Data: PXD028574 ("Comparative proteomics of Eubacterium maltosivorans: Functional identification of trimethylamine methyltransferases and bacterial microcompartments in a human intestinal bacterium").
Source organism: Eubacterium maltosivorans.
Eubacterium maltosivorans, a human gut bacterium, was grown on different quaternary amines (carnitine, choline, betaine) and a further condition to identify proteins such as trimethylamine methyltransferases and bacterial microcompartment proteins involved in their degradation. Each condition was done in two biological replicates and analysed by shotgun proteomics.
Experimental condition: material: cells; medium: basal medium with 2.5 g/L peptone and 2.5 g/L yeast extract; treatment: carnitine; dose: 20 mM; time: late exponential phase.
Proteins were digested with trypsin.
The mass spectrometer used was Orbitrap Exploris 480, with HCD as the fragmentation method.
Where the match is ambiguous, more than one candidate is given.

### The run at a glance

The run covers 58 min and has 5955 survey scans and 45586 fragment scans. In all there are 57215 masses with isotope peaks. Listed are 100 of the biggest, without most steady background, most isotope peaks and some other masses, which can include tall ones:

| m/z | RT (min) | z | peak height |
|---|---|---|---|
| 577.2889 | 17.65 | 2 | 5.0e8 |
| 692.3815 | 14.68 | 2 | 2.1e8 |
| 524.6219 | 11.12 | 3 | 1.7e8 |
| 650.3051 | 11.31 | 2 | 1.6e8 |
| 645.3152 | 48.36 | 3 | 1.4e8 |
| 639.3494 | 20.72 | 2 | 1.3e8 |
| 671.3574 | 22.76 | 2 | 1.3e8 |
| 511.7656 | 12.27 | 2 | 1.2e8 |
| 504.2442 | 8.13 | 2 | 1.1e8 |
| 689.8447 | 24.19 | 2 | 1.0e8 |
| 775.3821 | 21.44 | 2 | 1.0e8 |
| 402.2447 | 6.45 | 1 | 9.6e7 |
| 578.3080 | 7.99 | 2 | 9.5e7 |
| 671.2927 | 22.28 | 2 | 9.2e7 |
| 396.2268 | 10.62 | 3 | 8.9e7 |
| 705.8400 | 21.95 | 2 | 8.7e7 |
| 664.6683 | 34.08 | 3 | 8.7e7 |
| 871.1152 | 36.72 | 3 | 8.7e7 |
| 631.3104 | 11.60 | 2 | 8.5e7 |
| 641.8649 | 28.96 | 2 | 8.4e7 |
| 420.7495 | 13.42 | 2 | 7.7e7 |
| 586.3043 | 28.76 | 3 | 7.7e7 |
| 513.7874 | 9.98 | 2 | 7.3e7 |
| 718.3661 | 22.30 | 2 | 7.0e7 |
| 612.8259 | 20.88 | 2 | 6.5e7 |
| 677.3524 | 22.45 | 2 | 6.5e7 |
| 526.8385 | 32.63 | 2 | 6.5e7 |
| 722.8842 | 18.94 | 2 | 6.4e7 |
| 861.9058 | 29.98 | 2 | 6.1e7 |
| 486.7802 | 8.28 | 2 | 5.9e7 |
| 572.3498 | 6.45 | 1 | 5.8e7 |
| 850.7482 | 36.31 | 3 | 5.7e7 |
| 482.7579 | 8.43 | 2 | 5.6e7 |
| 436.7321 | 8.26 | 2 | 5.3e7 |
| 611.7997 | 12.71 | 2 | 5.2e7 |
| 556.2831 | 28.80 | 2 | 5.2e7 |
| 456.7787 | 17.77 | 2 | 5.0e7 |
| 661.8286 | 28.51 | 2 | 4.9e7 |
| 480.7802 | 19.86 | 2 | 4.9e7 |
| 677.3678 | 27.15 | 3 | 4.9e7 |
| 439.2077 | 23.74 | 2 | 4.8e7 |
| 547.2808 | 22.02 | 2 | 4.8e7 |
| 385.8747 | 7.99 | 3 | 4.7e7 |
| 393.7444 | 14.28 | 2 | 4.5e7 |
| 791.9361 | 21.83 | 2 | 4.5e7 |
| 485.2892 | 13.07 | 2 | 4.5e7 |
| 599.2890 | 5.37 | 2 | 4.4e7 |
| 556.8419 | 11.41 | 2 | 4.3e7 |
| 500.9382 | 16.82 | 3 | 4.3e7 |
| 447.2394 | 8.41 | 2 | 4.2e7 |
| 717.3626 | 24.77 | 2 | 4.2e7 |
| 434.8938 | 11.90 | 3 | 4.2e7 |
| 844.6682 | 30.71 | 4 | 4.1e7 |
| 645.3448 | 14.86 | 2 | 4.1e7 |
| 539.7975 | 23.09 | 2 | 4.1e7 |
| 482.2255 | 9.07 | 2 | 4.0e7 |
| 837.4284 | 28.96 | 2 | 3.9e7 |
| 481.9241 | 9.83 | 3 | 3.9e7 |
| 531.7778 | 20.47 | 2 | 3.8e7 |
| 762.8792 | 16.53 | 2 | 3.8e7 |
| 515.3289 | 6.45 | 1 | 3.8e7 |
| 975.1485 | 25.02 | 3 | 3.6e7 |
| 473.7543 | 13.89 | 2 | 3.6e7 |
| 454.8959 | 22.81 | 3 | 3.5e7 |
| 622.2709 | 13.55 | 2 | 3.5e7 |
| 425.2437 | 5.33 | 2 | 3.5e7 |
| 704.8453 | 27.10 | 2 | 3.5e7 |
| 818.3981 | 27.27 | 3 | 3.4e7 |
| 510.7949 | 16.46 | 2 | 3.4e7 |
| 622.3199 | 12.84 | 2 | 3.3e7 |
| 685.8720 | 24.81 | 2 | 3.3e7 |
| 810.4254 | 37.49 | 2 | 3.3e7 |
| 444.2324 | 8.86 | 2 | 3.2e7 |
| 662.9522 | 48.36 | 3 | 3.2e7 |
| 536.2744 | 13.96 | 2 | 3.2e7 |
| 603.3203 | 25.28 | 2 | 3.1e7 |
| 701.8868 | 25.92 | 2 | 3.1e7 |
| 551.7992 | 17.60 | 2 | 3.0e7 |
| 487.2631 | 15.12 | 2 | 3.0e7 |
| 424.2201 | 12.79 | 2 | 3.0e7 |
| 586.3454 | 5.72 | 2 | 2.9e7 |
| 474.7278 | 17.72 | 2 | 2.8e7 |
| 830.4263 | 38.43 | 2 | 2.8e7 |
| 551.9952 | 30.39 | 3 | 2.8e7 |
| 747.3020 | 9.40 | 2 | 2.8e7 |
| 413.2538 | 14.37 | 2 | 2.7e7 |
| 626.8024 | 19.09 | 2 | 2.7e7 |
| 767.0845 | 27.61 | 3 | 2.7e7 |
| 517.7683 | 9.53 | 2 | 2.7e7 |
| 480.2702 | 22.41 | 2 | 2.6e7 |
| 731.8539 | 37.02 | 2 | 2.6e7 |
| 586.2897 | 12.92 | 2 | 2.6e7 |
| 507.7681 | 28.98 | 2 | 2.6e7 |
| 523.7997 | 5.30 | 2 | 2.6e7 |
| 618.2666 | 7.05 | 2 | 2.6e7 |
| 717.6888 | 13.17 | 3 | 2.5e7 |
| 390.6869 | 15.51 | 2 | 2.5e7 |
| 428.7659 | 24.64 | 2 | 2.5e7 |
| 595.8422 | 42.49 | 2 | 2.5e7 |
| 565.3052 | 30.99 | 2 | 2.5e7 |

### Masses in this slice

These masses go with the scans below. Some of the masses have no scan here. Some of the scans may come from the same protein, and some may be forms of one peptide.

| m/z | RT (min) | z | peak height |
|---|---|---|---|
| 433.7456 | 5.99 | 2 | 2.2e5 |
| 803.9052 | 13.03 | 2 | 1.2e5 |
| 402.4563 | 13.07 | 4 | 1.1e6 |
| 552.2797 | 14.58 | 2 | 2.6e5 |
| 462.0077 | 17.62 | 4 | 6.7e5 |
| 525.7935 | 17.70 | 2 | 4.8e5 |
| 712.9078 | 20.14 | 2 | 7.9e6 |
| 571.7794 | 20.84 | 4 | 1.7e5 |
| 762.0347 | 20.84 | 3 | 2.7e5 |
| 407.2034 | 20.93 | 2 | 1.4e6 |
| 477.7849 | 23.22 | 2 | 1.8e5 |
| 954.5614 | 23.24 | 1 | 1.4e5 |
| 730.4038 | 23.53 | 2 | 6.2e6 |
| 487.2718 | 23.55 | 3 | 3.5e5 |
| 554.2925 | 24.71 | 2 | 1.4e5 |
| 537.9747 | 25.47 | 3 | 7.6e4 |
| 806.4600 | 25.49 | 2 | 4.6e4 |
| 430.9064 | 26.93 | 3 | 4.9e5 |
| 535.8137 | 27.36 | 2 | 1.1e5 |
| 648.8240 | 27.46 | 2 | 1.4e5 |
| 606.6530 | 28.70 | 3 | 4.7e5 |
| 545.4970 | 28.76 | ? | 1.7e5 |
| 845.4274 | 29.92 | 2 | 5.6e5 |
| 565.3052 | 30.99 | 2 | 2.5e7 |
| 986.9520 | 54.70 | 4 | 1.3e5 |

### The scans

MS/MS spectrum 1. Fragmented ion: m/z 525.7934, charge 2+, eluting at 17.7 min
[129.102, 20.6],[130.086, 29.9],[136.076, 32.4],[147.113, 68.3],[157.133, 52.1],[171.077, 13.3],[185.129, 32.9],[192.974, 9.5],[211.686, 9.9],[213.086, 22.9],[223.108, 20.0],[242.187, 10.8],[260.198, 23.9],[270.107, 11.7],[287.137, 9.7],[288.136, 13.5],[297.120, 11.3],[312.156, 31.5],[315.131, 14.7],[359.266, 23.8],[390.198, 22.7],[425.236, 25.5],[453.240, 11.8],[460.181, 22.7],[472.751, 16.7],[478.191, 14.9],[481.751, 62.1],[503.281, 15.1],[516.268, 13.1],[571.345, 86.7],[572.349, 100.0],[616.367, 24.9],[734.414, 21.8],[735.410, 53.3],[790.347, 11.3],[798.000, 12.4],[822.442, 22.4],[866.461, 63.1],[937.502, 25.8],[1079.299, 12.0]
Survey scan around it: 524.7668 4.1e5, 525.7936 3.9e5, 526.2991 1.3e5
What it could be:
  IASYLINEK | 99%
Peaks accounted for:
[129.102, 20.6] "y1-H2O",[130.086, 29.9] "y1-NH3",[136.076, 32.4] "immonium Y",[147.113, 68.3] "y1",[157.133, 52.1] "a2",[171.077, 13.3] "none",[185.129, 32.9] "b2",[192.974, 9.5] "none",[211.686, 9.9] "none",[213.086, 22.9] "none",[223.108, 20.0] "none",[242.187, 10.8] "none",[260.198, 23.9] "none",[270.107, 11.7] "none",[287.137, 9.7] "none",[288.136, 13.5] "none",[297.120, 11.3] "none",[312.156, 31.5] "none",[315.131, 14.7] "none",[359.266, 23.8] "none",[390.198, 22.7] "y3",[425.236, 25.5] "none",[453.240, 11.8] "none",[460.181, 22.7] "none",[472.751, 16.7] "none",[478.191, 14.9] "none",[481.751, 62.1] "none",[503.281, 15.1] "y4",[516.268, 13.1] "none",[571.345, 86.7] "none",[572.349, 100.0] "none",[616.367, 24.9] "y5",[734.414, 21.8] "none",[735.410, 53.3] "none",[790.347, 11.3] "none",[798.000, 12.4] "none",[822.442, 22.4] "none",[866.461, 63.1] "y7",[937.502, 25.8] "y8",[1079.299, 12.0] "none"

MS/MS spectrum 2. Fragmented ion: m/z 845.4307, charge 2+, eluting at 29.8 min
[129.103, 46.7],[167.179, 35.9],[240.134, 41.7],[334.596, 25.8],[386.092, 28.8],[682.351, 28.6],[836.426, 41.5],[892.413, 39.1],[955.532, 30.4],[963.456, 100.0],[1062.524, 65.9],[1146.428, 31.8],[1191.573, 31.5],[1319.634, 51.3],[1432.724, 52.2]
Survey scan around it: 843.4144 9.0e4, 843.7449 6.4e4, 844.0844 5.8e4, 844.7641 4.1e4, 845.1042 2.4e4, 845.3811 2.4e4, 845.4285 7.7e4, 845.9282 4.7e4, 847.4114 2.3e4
What it could be:
  EKLEQVAAEISGMER | 90%
Peaks accounted for:
[129.103, 46.7] "none",[167.179, 35.9] "none",[240.134, 41.7] "b2-H2O",[334.596, 25.8] "none",[386.092, 28.8] "none",[682.351, 28.6] "none",[836.426, 41.5] "precursor-H2O(2+)",[892.413, 39.1] "y8",[955.532, 30.4] "none",[963.456, 100.0] "y9",[1062.524, 65.9] "y10",[1146.428, 31.8] "none",[1191.573, 31.5] "none",[1319.634, 51.3] "y12",[1432.724, 52.2] "y13"

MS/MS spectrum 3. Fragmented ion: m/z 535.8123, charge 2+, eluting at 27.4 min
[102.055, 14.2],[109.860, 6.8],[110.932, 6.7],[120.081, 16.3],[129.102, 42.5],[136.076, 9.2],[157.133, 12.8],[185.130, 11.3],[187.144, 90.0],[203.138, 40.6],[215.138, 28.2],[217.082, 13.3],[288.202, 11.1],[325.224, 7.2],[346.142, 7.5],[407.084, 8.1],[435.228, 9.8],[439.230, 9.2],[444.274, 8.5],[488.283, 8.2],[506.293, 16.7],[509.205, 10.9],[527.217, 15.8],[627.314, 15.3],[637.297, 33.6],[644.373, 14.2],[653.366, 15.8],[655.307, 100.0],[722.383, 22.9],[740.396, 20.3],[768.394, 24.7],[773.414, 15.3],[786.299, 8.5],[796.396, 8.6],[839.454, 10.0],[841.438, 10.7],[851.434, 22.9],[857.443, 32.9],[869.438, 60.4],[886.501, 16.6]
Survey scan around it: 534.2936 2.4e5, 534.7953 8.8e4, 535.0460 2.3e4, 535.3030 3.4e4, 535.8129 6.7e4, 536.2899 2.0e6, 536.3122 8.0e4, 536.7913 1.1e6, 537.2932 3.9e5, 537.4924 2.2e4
What it could be:
  ALLEIENIR | 75%
  something unlisted | 25%
Peaks accounted for:
[102.055, 14.2] "immonium E",[109.860, 6.8] "none",[110.932, 6.7] "none",[120.081, 16.3] "none",[129.102, 42.5] "none",[136.076, 9.2] "none",[157.133, 12.8] "a2",[185.130, 11.3] "b2",[187.144, 90.0] "none",[203.138, 40.6] "none",[215.138, 28.2] "none",[217.082, 13.3] "none",[288.202, 11.1] "y2",[325.224, 7.2] "none",[346.142, 7.5] "none",[407.084, 8.1] "none",[435.228, 9.8] "none",[439.230, 9.2] "none",[444.274, 8.5] "none",[488.283, 8.2] "none",[506.293, 16.7] "none",[509.205, 10.9] "none",[527.217, 15.8] "none",[627.314, 15.3] "none",[637.297, 33.6] "none",[644.373, 14.2] "y5",[653.366, 15.8] "none",[655.307, 100.0] "none",[722.383, 22.9] "none",[740.396, 20.3] "none",[768.394, 24.7] "none",[773.414, 15.3] "y6",[786.299, 8.5] "none",[796.396, 8.6] "none",[839.454, 10.0] "none",[841.438, 10.7] "none",[851.434, 22.9] "none",[857.443, 32.9] "none",[869.438, 60.4] "none",[886.501, 16.6] "y7"
Likely interfering peptide: TIKYFSELA, 2+, precursor 536.29. Ions: 203.14 -> y2 | 215.14 -> b2 | 653.37 -> b5 | 740.40 -> b6 | 857.44 -> y7 | 869.44 -> b7

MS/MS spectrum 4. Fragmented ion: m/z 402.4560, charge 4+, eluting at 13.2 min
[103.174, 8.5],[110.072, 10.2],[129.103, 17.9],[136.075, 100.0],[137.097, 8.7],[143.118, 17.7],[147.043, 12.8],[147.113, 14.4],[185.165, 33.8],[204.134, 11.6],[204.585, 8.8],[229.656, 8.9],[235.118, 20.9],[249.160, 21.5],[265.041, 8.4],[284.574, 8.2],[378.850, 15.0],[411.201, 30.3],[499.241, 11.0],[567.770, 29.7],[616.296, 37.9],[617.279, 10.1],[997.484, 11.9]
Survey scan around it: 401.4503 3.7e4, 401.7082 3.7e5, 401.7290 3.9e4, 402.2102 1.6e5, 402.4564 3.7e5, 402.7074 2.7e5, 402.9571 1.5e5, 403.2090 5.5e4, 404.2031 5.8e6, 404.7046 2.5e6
What it could be:
  YIVPHMKEQNYGK | 90%
Peaks accounted for:
[103.174, 8.5] "none",[110.072, 10.2] "immonium H",[129.103, 17.9] "y1-H2O",[136.075, 100.0] "immonium Y",[137.097, 8.7] "none",[143.118, 17.7] "none",[147.043, 12.8] "none",[147.113, 14.4] "y1",[185.165, 33.8] "none",[204.134, 11.6] "y2",[204.585, 8.8] "none",[229.656, 8.9] "none",[235.118, 20.9] "int PH",[249.160, 21.5] "a2",[265.041, 8.4] "none",[284.574, 8.2] "none",[378.850, 15.0] "y9(3+)",[411.201, 30.3] "y10(3+)",[499.241, 11.0] "y8(2+)",[567.770, 29.7] "y9(2+)",[616.296, 37.9] "y10(2+)",[617.279, 10.1] "none",[997.484, 11.9] "y8"

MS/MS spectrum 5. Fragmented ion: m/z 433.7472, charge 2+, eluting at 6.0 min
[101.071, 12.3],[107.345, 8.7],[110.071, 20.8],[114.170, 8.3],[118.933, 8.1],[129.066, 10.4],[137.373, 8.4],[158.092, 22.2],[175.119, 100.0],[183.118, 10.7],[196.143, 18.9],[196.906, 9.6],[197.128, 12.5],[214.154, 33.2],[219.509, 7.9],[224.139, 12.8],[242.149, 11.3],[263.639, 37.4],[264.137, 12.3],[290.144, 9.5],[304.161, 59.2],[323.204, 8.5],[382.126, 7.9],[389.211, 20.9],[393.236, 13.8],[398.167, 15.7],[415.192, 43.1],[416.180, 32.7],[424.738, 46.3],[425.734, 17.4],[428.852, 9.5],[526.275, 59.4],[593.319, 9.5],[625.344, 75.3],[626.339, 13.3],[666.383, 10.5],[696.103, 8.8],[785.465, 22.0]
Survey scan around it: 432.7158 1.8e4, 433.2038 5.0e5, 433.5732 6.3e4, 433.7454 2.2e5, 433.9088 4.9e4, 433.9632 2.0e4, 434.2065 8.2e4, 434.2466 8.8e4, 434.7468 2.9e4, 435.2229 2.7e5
What it could be:
  QIVHVDR | 99%
Peaks accounted for:
[101.071, 12.3] "a1",[107.345, 8.7] "none",[110.071, 20.8] "immonium H",[114.170, 8.3] "none",[118.933, 8.1] "none",[129.066, 10.4] "none",[137.373, 8.4] "none",[158.092, 22.2] "y1-NH3",[175.119, 100.0] "y1",[183.118, 10.7] "none",[196.143, 18.9] "none",[196.906, 9.6] "none",[197.128, 12.5] "none",[214.154, 33.2] "a2",[219.509, 7.9] "none",[224.139, 12.8] "b2-H2O",[242.149, 11.3] "b2",[263.639, 37.4] "y4(2+)",[264.137, 12.3] "none",[290.144, 9.5] "y2",[304.161, 59.2] "none",[323.204, 8.5] "b3-H2O",[382.126, 7.9] "none",[389.211, 20.9] "y3",[393.236, 13.8] "none",[398.167, 15.7] "none",[415.192, 43.1] "none",[416.180, 32.7] "none",[424.738, 46.3] "precursor-H2O(2+)",[425.734, 17.4] "none",[428.852, 9.5] "none",[526.275, 59.4] "y4",[593.319, 9.5] "none",[625.344, 75.3] "y5",[626.339, 13.3] "none",[666.383, 10.5] "none",[696.103, 8.8] "none",[785.465, 22.0] "none"

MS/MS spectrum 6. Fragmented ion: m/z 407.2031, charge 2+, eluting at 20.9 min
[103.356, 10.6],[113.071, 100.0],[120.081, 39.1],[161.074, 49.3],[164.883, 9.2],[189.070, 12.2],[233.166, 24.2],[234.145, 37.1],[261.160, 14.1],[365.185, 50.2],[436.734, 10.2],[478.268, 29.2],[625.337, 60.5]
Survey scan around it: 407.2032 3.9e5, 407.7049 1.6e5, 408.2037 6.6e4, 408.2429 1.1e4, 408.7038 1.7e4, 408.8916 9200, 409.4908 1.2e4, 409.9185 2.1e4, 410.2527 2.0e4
What it could be:
  GMFIMSK | 99%
Peaks accounted for:
[103.356, 10.6] "none",[113.071, 100.0] "none",[120.081, 39.1] "immonium F",[161.074, 49.3] "a2",[164.883, 9.2] "none",[189.070, 12.2] "b2",[233.166, 24.2] "int FI-CO",[234.145, 37.1] "y2",[261.160, 14.1] "int FI",[365.185, 50.2] "y3",[436.734, 10.2] "none",[478.268, 29.2] "y4",[625.337, 60.5] "y5"

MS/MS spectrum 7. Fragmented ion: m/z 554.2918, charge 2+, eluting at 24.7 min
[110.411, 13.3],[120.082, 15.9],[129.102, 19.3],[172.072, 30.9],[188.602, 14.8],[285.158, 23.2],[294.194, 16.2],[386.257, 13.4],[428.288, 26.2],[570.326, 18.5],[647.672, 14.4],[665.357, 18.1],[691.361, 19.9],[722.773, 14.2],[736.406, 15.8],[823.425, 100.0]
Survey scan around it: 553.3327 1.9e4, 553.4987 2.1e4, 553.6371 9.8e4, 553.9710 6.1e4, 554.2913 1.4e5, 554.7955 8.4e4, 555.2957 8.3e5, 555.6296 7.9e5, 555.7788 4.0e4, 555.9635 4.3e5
What it could be:
  NGISATIFER | 90%
Peaks accounted for:
[110.411, 13.3] "none",[120.082, 15.9] "immonium F",[129.102, 19.3] "none",[172.072, 30.9] "b2",[188.602, 14.8] "none",[285.158, 23.2] "b3",[294.194, 16.2] "none",[386.257, 13.4] "none",[428.288, 26.2] "none",[570.326, 18.5] "none",[647.672, 14.4] "none",[665.357, 18.1] "y5",[691.361, 19.9] "none",[722.773, 14.2] "none",[736.406, 15.8] "y6",[823.425, 100.0] "y7"

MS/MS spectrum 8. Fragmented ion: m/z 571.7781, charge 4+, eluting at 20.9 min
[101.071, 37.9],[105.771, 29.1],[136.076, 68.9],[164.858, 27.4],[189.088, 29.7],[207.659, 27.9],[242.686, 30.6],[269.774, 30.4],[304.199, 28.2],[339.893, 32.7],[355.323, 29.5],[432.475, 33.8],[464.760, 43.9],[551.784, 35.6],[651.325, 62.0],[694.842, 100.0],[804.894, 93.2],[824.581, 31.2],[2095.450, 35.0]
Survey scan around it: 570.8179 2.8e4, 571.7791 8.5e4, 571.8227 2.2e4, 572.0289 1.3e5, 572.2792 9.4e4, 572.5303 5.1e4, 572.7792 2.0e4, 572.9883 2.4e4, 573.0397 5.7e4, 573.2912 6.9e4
What it could be:
  SEAFLQGYSAQC[+71.0371]PMSRPGKR | 40%
  something unlisted | 60%
Peaks accounted for:
[101.071, 37.9] "immonium Q",[105.771, 29.1] "none",[136.076, 68.9] "immonium Y",[164.858, 27.4] "none",[189.088, 29.7] "a2",[207.659, 27.9] "none",[242.686, 30.6] "none",[269.774, 30.4] "none",[304.199, 28.2] "none",[339.893, 32.7] "none",[355.323, 29.5] "none",[432.475, 33.8] "none",[464.760, 43.9] "y8(2+)",[551.784, 35.6] "y9(2+)",[651.325, 62.0] "y11(2+)",[694.842, 100.0] "y12(2+)",[804.894, 93.2] "y14(2+)",[824.581, 31.2] "none",[2095.450, 35.0] "none"

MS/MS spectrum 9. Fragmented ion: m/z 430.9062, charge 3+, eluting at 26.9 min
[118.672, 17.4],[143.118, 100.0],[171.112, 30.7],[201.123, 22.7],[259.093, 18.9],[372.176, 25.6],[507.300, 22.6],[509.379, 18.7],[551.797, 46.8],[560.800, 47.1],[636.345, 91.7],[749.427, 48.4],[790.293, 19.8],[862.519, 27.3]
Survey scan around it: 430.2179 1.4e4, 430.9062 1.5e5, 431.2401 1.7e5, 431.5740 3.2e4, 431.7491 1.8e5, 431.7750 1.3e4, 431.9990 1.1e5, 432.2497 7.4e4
What it could be:
  AVEEIIEKFGR | 99%
Peaks accounted for:
[118.672, 17.4] "none",[143.118, 100.0] "a2",[171.112, 30.7] "b2",[201.123, 22.7] "none",[259.093, 18.9] "int EE",[372.176, 25.6] "int EEI",[507.300, 22.6] "y4",[509.379, 18.7] "none",[551.797, 46.8] "y9-H2O(2+)",[560.800, 47.1] "y9(2+)",[636.345, 91.7] "y5",[749.427, 48.4] "y6",[790.293, 19.8] "none",[862.519, 27.3] "y7"

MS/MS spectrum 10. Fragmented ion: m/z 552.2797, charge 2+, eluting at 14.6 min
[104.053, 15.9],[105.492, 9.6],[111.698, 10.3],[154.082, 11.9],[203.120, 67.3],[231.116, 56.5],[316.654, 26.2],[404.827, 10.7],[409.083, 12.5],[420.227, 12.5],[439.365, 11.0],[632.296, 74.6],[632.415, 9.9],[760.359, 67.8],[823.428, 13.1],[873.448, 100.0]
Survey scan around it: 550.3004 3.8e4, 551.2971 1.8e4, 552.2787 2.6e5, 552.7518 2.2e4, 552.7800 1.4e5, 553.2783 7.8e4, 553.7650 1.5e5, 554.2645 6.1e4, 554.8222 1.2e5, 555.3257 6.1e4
What it could be:
  MVLGAPDTSGR | 90%
Peaks accounted for:
[104.053, 15.9] "immonium M",[105.492, 9.6] "none",[111.698, 10.3] "none",[154.082, 11.9] "none",[203.120, 67.3] "a2",[231.116, 56.5] "b2",[316.654, 26.2] "y6(2+)",[404.827, 10.7] "none",[409.083, 12.5] "none",[420.227, 12.5] "y4",[439.365, 11.0] "none",[632.296, 74.6] "y6",[632.415, 9.9] "none",[760.359, 67.8] "y8",[823.428, 13.1] "none",[873.448, 100.0] "y9"

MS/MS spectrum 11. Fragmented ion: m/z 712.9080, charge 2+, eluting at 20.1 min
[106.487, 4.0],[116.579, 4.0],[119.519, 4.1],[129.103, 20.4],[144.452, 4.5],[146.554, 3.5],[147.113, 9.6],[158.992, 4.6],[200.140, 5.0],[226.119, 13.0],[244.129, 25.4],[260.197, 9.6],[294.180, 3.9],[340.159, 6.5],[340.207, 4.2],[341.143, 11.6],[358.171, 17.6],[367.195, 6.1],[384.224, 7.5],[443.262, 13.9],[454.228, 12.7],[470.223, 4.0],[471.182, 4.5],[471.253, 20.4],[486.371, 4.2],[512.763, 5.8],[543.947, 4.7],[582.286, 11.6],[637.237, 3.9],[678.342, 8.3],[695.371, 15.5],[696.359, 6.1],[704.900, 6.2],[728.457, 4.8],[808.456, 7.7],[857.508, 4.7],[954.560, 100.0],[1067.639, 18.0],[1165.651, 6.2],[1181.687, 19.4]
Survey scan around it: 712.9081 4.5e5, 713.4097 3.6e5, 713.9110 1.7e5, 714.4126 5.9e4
What it could be:
  DKNLPENQLLIK | 99%
Peaks accounted for:
[106.487, 4.0] "none",[116.579, 4.0] "none",[119.519, 4.1] "none",[129.103, 20.4] "y1-H2O",[144.452, 4.5] "none",[146.554, 3.5] "none",[147.113, 9.6] "y1",[158.992, 4.6] "none",[200.140, 5.0] "none",[226.119, 13.0] "b2-H2O",[244.129, 25.4] "b2",[260.197, 9.6] "y2",[294.180, 3.9] "none",[340.159, 6.5] "b3-H2O",[340.207, 4.2] "none",[341.143, 11.6] "b3-NH3",[358.171, 17.6] "b3",[367.195, 6.1] "none",[384.224, 7.5] "none",[443.262, 13.9] "a4",[454.228, 12.7] "b4-NH3",[470.223, 4.0] "b8(2+)",[471.182, 4.5] "none",[471.253, 20.4] "b4",[486.371, 4.2] "y4",[512.763, 5.8] "none",[543.947, 4.7] "none",[582.286, 11.6] "int PENQL",[637.237, 3.9] "none",[678.342, 8.3] "none",[695.371, 15.5] "int PENQLL",[696.359, 6.1] "none",[704.900, 6.2] "none",[728.457, 4.8] "y6",[808.456, 7.7] "none",[857.508, 4.7] "y7",[954.560, 100.0] "y8",[1067.639, 18.0] "y9",[1165.651, 6.2] "none",[1181.687, 19.4] "y10"

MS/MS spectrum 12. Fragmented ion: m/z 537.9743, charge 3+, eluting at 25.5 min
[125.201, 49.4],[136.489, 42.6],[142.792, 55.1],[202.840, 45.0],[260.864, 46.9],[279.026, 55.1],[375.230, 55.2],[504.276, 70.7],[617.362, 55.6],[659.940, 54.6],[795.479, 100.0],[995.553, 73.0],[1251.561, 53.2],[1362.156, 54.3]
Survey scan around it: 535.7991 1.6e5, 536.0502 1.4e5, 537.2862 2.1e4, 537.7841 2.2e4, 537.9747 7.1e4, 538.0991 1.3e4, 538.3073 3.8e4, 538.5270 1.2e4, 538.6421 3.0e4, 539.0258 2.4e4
What it could be:
  VIRPLTDAEIESIR | 90%
Peaks accounted for:
[125.201, 49.4] "none",[136.489, 42.6] "none",[142.792, 55.1] "none",[202.840, 45.0] "none",[260.864, 46.9] "none",[279.026, 55.1] "none",[375.230, 55.2] "y3",[504.276, 70.7] "y4",[617.362, 55.6] "y5",[659.940, 54.6] "none",[795.479, 100.0] "b7",[995.553, 73.0] "b9",[1251.561, 53.2] "none",[1362.156, 54.3] "none"

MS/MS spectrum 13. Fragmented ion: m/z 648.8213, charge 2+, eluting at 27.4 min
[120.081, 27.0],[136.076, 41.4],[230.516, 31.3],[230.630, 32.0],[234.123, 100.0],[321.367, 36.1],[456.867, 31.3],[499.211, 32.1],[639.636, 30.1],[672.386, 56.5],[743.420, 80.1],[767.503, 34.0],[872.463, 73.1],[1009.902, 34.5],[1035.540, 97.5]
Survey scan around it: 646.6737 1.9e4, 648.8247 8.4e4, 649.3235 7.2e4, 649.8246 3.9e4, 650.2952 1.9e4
What it could be:
  NFYEAPLC[+71.0371]IR | 35%
  something unlisted | 65%
Peaks accounted for:
[120.081, 27.0] "immonium F",[136.076, 41.4] "immonium Y",[230.516, 31.3] "none",[230.630, 32.0] "none",[234.123, 100.0] "a2",[321.367, 36.1] "none",[456.867, 31.3] "none",[499.211, 32.1] "none",[639.636, 30.1] "none",[672.386, 56.5] "y5",[743.420, 80.1] "y6",[767.503, 34.0] "none",[872.463, 73.1] "y7",[1009.902, 34.5] "none",[1035.540, 97.5] "y8"

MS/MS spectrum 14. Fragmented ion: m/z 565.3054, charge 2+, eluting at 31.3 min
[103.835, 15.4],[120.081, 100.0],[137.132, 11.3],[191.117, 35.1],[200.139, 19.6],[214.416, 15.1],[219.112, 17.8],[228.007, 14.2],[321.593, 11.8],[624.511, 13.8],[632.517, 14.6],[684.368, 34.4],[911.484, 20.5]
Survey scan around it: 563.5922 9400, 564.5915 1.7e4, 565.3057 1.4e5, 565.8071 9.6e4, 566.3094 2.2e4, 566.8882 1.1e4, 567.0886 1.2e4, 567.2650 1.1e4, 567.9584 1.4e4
What it could be:
  FANIFYLNK | 90%
Peaks accounted for:
[103.835, 15.4] "none",[120.081, 100.0] "immonium F",[137.132, 11.3] "none",[191.117, 35.1] "a2",[200.139, 19.6] "none",[214.416, 15.1] "none",[219.112, 17.8] "b2",[228.007, 14.2] "none",[321.593, 11.8] "none",[624.511, 13.8] "none",[632.517, 14.6] "none",[684.368, 34.4] "y5",[911.484, 20.5] "y7"

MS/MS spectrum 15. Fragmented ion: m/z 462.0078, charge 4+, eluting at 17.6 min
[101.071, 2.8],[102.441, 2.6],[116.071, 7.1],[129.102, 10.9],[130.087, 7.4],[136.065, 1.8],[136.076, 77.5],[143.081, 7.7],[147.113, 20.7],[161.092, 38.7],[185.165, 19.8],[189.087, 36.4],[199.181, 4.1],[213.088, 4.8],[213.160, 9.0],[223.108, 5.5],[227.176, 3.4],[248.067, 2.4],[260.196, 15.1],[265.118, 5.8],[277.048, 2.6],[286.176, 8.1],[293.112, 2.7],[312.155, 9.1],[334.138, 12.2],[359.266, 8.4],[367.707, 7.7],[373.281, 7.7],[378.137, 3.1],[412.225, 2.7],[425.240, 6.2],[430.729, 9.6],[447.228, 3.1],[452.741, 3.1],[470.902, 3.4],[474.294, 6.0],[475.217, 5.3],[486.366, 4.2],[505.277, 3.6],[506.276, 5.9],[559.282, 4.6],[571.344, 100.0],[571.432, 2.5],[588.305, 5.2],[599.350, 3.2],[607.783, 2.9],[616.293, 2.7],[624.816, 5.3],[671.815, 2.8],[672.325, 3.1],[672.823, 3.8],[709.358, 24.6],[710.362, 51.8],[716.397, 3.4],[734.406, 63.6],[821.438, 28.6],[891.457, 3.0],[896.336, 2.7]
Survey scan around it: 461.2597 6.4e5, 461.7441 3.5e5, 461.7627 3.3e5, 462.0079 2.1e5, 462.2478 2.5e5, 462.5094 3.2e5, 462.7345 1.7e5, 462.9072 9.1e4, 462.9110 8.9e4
Relative to scan 11, the neutral mass is about 420.20 Da heavier. Shared peaks include scan 11's y1, y2 and y4. Moved by the same mass: that scan's b4 to 891.46 (b7 here).
What it could be:
  YEKDKNLPENQLLIK | 99%
Peaks accounted for:
[101.071, 2.8] "immonium Q",[102.441, 2.6] "none",[116.071, 7.1] "none",[129.102, 10.9] "y1-H2O",[130.087, 7.4] "y1-NH3",[136.065, 1.8] "none",[136.076, 77.5] "immonium Y",[143.081, 7.7] "none",[147.113, 20.7] "y1",[161.092, 38.7] "none",[185.165, 19.8] "none",[189.087, 36.4] "none",[199.181, 4.1] "none",[213.088, 4.8] "none",[213.160, 9.0] "none",[223.108, 5.5] "none",[227.176, 3.4] "none",[248.067, 2.4] "none",[260.196, 15.1] "y2",[265.118, 5.8] "a2",[277.048, 2.6] "none",[286.176, 8.1] "none",[293.112, 2.7] "b2",[312.155, 9.1] "none",[334.138, 12.2] "none",[359.266, 8.4] "none",[367.707, 7.7] "none",[373.281, 7.7] "y3",[378.137, 3.1] "none",[412.225, 2.7] "none",[425.240, 6.2] "none",[430.729, 9.6] "none",[447.228, 3.1] "none",[452.741, 3.1] "none",[470.902, 3.4] "none",[474.294, 6.0] "none",[475.217, 5.3] "none",[486.366, 4.2] "y4",[505.277, 3.6] "none",[506.276, 5.9] "none",[559.282, 4.6] "b9(2+)",[571.344, 100.0] "none",[571.432, 2.5] "none",[588.305, 5.2] "none",[599.350, 3.2] "none",[607.783, 2.9] "b10-NH3(2+)",[616.293, 2.7] "b10(2+)",[624.816, 5.3] "none",[671.815, 2.8] "b11-NH3(2+)",[672.325, 3.1] "none",[672.823, 3.8] "none",[709.358, 24.6] "none",[710.362, 51.8] "none",[716.397, 3.4] "none",[734.406, 63.6] "none",[821.438, 28.6] "none",[891.457, 3.0] "b7",[896.336, 2.7] "none"

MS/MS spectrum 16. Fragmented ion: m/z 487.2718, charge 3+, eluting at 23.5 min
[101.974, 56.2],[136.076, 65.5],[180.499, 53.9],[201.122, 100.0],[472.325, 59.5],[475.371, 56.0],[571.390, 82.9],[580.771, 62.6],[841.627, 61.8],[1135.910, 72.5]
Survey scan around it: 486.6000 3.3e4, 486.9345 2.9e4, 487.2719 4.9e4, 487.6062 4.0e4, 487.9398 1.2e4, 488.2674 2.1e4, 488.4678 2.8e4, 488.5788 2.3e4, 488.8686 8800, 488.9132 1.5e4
What it could be:
  AYAQNGANVVLLAR | 60%
  something unlisted | 40%
Peaks accounted for:
[101.974, 56.2] "none",[136.076, 65.5] "immonium Y",[180.499, 53.9] "none",[201.122, 100.0] "none",[472.325, 59.5] "y4",[475.371, 56.0] "none",[571.390, 82.9] "y5",[580.771, 62.6] "none",[841.627, 61.8] "none",[1135.910, 72.5] "none"

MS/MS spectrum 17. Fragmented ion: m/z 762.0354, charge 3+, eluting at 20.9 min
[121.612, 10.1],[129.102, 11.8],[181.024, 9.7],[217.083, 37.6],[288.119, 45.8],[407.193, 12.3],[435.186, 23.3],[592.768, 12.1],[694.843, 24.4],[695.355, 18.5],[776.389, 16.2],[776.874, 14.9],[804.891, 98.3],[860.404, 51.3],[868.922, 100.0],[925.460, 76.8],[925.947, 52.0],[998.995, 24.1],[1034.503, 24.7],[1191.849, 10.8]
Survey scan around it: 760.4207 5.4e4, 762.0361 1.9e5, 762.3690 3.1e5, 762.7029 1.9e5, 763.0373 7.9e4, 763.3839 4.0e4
What it could be:
  SEAFLQGYSAQC[+71.0371]PMSRPGKR | 30%
  something unlisted | 70%
Peaks accounted for:
[121.612, 10.1] "none",[129.102, 11.8] "none",[181.024, 9.7] "none",[217.083, 37.6] "b2",[288.119, 45.8] "b3",[407.193, 12.3] "a4",[435.186, 23.3] "b4",[592.768, 12.1] "none",[694.843, 24.4] "y12(2+)",[695.355, 18.5] "none",[776.389, 16.2] "y13(2+)",[776.874, 14.9] "none",[804.891, 98.3] "y14(2+)",[860.404, 51.3] "y15-NH3(2+)",[868.922, 100.0] "y15(2+)",[925.460, 76.8] "y16(2+)",[925.947, 52.0] "none",[998.995, 24.1] "y17(2+)",[1034.503, 24.7] "y18(2+)",[1191.849, 10.8] "none"

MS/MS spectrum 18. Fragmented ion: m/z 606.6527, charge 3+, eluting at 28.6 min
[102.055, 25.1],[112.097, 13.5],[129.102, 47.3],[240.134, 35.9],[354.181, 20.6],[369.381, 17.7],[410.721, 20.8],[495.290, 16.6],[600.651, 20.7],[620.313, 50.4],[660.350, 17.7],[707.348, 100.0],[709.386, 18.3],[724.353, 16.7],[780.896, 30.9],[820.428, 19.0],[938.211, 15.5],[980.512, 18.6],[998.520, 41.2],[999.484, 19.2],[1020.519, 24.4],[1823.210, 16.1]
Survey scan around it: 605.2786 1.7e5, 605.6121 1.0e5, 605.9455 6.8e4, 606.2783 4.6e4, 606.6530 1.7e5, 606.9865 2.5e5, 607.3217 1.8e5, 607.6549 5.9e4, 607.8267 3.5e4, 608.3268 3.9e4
What it could be:
  EKLEQVAAEISGMERK | 90%
Peaks accounted for:
[102.055, 25.1] "a1",[112.097, 13.5] "none",[129.102, 47.3] "y1-H2O",[240.134, 35.9] "b2-H2O",[354.181, 20.6] "y6(2+)",[369.381, 17.7] "none",[410.721, 20.8] "y7(2+)",[495.290, 16.6] "none",[600.651, 20.7] "precursor-H2O(3+)",[620.313, 50.4] "y5",[660.350, 17.7] "none",[707.348, 100.0] "y6",[709.386, 18.3] "b6-H2O",[724.353, 16.7] "y13(2+)",[780.896, 30.9] "y14(2+)",[820.428, 19.0] "y7",[938.211, 15.5] "none",[980.512, 18.6] "b9-H2O",[998.520, 41.2] "b9",[999.484, 19.2] "none",[1020.519, 24.4] "y9",[1823.210, 16.1] "none"

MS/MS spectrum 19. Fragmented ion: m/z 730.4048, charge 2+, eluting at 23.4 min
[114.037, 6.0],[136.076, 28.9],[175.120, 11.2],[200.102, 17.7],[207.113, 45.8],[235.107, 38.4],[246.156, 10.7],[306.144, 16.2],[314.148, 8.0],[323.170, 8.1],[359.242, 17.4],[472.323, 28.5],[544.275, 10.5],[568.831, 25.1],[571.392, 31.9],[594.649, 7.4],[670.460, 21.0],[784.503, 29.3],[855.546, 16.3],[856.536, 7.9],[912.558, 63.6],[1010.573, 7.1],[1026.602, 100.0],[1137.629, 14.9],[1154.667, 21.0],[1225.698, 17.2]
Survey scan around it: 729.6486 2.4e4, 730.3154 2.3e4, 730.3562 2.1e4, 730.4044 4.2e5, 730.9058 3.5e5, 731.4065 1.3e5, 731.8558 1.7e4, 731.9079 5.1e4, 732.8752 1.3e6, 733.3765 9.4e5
What it could be:
  AYAQNGANVVLLAR | 99%
Peaks accounted for:
[114.037, 6.0] "none",[136.076, 28.9] "immonium Y",[175.120, 11.2] "y1",[200.102, 17.7] "int AQ",[207.113, 45.8] "a2",[235.107, 38.4] "b2",[246.156, 10.7] "y2",[306.144, 16.2] "b3",[314.148, 8.0] "int AQN",[323.170, 8.1] "none",[359.242, 17.4] "y3",[472.323, 28.5] "y4",[544.275, 10.5] "none",[568.831, 25.1] "none",[571.392, 31.9] "y5",[594.649, 7.4] "none",[670.460, 21.0] "y6",[784.503, 29.3] "y7",[855.546, 16.3] "y8",[856.536, 7.9] "none",[912.558, 63.6] "y9",[1010.573, 7.1] "none",[1026.602, 100.0] "y10",[1137.629, 14.9] "y11-NH3",[1154.667, 21.0] "y11",[1225.698, 17.2] "y12"

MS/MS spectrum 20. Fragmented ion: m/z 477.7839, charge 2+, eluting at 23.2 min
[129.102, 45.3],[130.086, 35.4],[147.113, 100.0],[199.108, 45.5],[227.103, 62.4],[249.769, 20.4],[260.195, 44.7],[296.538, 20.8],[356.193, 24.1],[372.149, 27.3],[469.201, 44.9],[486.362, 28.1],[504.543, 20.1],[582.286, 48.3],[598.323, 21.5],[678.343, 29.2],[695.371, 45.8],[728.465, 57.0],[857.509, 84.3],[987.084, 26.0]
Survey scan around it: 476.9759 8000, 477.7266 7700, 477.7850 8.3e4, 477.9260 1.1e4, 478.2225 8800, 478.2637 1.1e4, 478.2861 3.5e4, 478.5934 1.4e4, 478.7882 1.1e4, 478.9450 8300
Against scan 11, this peptide measures about 470.25 Da lighter. Recurring here: scan 11's y1, y2, y4, y6 and y7.
What it could be:
  PENQLLIK | 99%
Peaks accounted for:
[129.102, 45.3] "y1-H2O",[130.086, 35.4] "y1-NH3",[147.113, 100.0] "y1",[199.108, 45.5] "a2",[227.103, 62.4] "b2",[249.769, 20.4] "none",[260.195, 44.7] "y2",[296.538, 20.8] "none",[356.193, 24.1] "int NQL",[372.149, 27.3] "int ENQ",[469.201, 44.9] "b4",[486.362, 28.1] "y4",[504.543, 20.1] "none",[582.286, 48.3] "b5",[598.323, 21.5] "none",[678.343, 29.2] "b6-NH3",[695.371, 45.8] "b6",[728.465, 57.0] "y6",[857.509, 84.3] "y7",[987.084, 26.0] "none"

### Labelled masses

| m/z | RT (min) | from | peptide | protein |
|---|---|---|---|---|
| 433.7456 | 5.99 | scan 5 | QIVHVDR | ygfK |
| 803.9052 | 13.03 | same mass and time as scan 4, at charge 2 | YIVPHMKEQNYGK | 3-oxoacyl-ACP reductase (A0A4P9C8Y0) |
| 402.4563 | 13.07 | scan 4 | YIVPHMKEQNYGK | 3-oxoacyl-ACP reductase (A0A4P9C8Y0) |
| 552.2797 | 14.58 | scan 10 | MVLGAPDTSGR | ygfK |
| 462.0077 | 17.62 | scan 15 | YEKDKNLPENQLLIK | Helix-turn-helix domain-containing protein (A0A4P9CC36) |
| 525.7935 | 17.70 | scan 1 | IASYLINEK | ygfK |
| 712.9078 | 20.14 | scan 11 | DKNLPENQLLIK | Helix-turn-helix domain-containing protein (A0A4P9CC36) |
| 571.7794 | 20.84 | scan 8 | SEAFLQGYSAQC[+71.0371]PMSRPGKR (only a guess) | 3-oxoacyl-ACP reductase (A0A4P9C8Y0), if the peptide is right |
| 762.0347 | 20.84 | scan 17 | SEAFLQGYSAQC[+71.0371]PMSRPGKR (only a guess) | 3-oxoacyl-ACP reductase (A0A4P9C8Y0), if the peptide is right |
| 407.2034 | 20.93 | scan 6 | GMFIMSK | 3-oxoacyl-ACP reductase (A0A4P9C8Y0) |
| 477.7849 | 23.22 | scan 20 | PENQLLIK | Helix-turn-helix domain-containing protein (A0A4P9CC36) |
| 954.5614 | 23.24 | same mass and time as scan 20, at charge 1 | PENQLLIK | Helix-turn-helix domain-containing protein (A0A4P9CC36) |
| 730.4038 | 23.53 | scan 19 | AYAQNGANVVLLAR | 3-oxoacyl-ACP reductase (A0A4P9C8Y0) |
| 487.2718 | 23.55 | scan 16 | AYAQNGANVVLLAR (uncertain) | 3-oxoacyl-ACP reductase (A0A4P9C8Y0), if the peptide is right |
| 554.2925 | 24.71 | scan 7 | NGISATIFER | ygfK |
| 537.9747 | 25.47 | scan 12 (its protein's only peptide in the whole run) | VIRPLTDAEIESIR | Gamma carbonic anhydrase family protein (A0A4P9CD02) (rests on one peptide) |
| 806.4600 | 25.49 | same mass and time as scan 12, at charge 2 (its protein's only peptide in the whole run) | VIRPLTDAEIESIR | Gamma carbonic anhydrase family protein (A0A4P9CD02) (rests on one peptide) |
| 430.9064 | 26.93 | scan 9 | AVEEIIEKFGR | 3-oxoacyl-ACP reductase (A0A4P9C8Y0) |
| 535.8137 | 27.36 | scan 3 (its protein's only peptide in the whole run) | ALLEIENIR (uncertain) | whiA, if the peptide is right (rests on one peptide) |
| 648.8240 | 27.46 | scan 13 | NFYEAPLC[+71.0371]IR (only a guess) | ygfK, if the peptide is right |
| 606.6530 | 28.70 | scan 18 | EKLEQVAAEISGMERK | 3-oxoacyl-ACP reductase (A0A4P9C8Y0) |
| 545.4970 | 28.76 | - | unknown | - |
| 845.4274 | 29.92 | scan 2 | EKLEQVAAEISGMER | 3-oxoacyl-ACP reductase (A0A4P9C8Y0) |
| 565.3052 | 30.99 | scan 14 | FANIFYLNK | Helix-turn-helix domain-containing protein (A0A4P9CC36) |
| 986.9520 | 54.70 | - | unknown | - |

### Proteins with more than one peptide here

- Scans 1, 5, 7 and 10: 4 peptides of Putative selenate reductase subunit YgfK (ygfK, A0A2A5TG48). These scans cover residues 229-237, 562-571, 741-751 and 907-913 of its 998 residues. Scan 13 may belong here too.
- Scans 2, 4, 6, 9, 18 and 19: 6 peptides of 3-oxoacyl-ACP reductase (CPZ25_012155, A0A4P9C8Y0). These scans cover residues 25-38, 41-56, 73-83 and 117-136 of its 255 residues. Scans 8, 16 and 17 may belong here too.
- Scans 11, 14, 15 and 20: 4 peptides of Helix-turn-helix domain-containing protein (CPZ25_018555, A0A4P9CC36). These scans cover residues 40-48 and 54-68 of its 139 residues.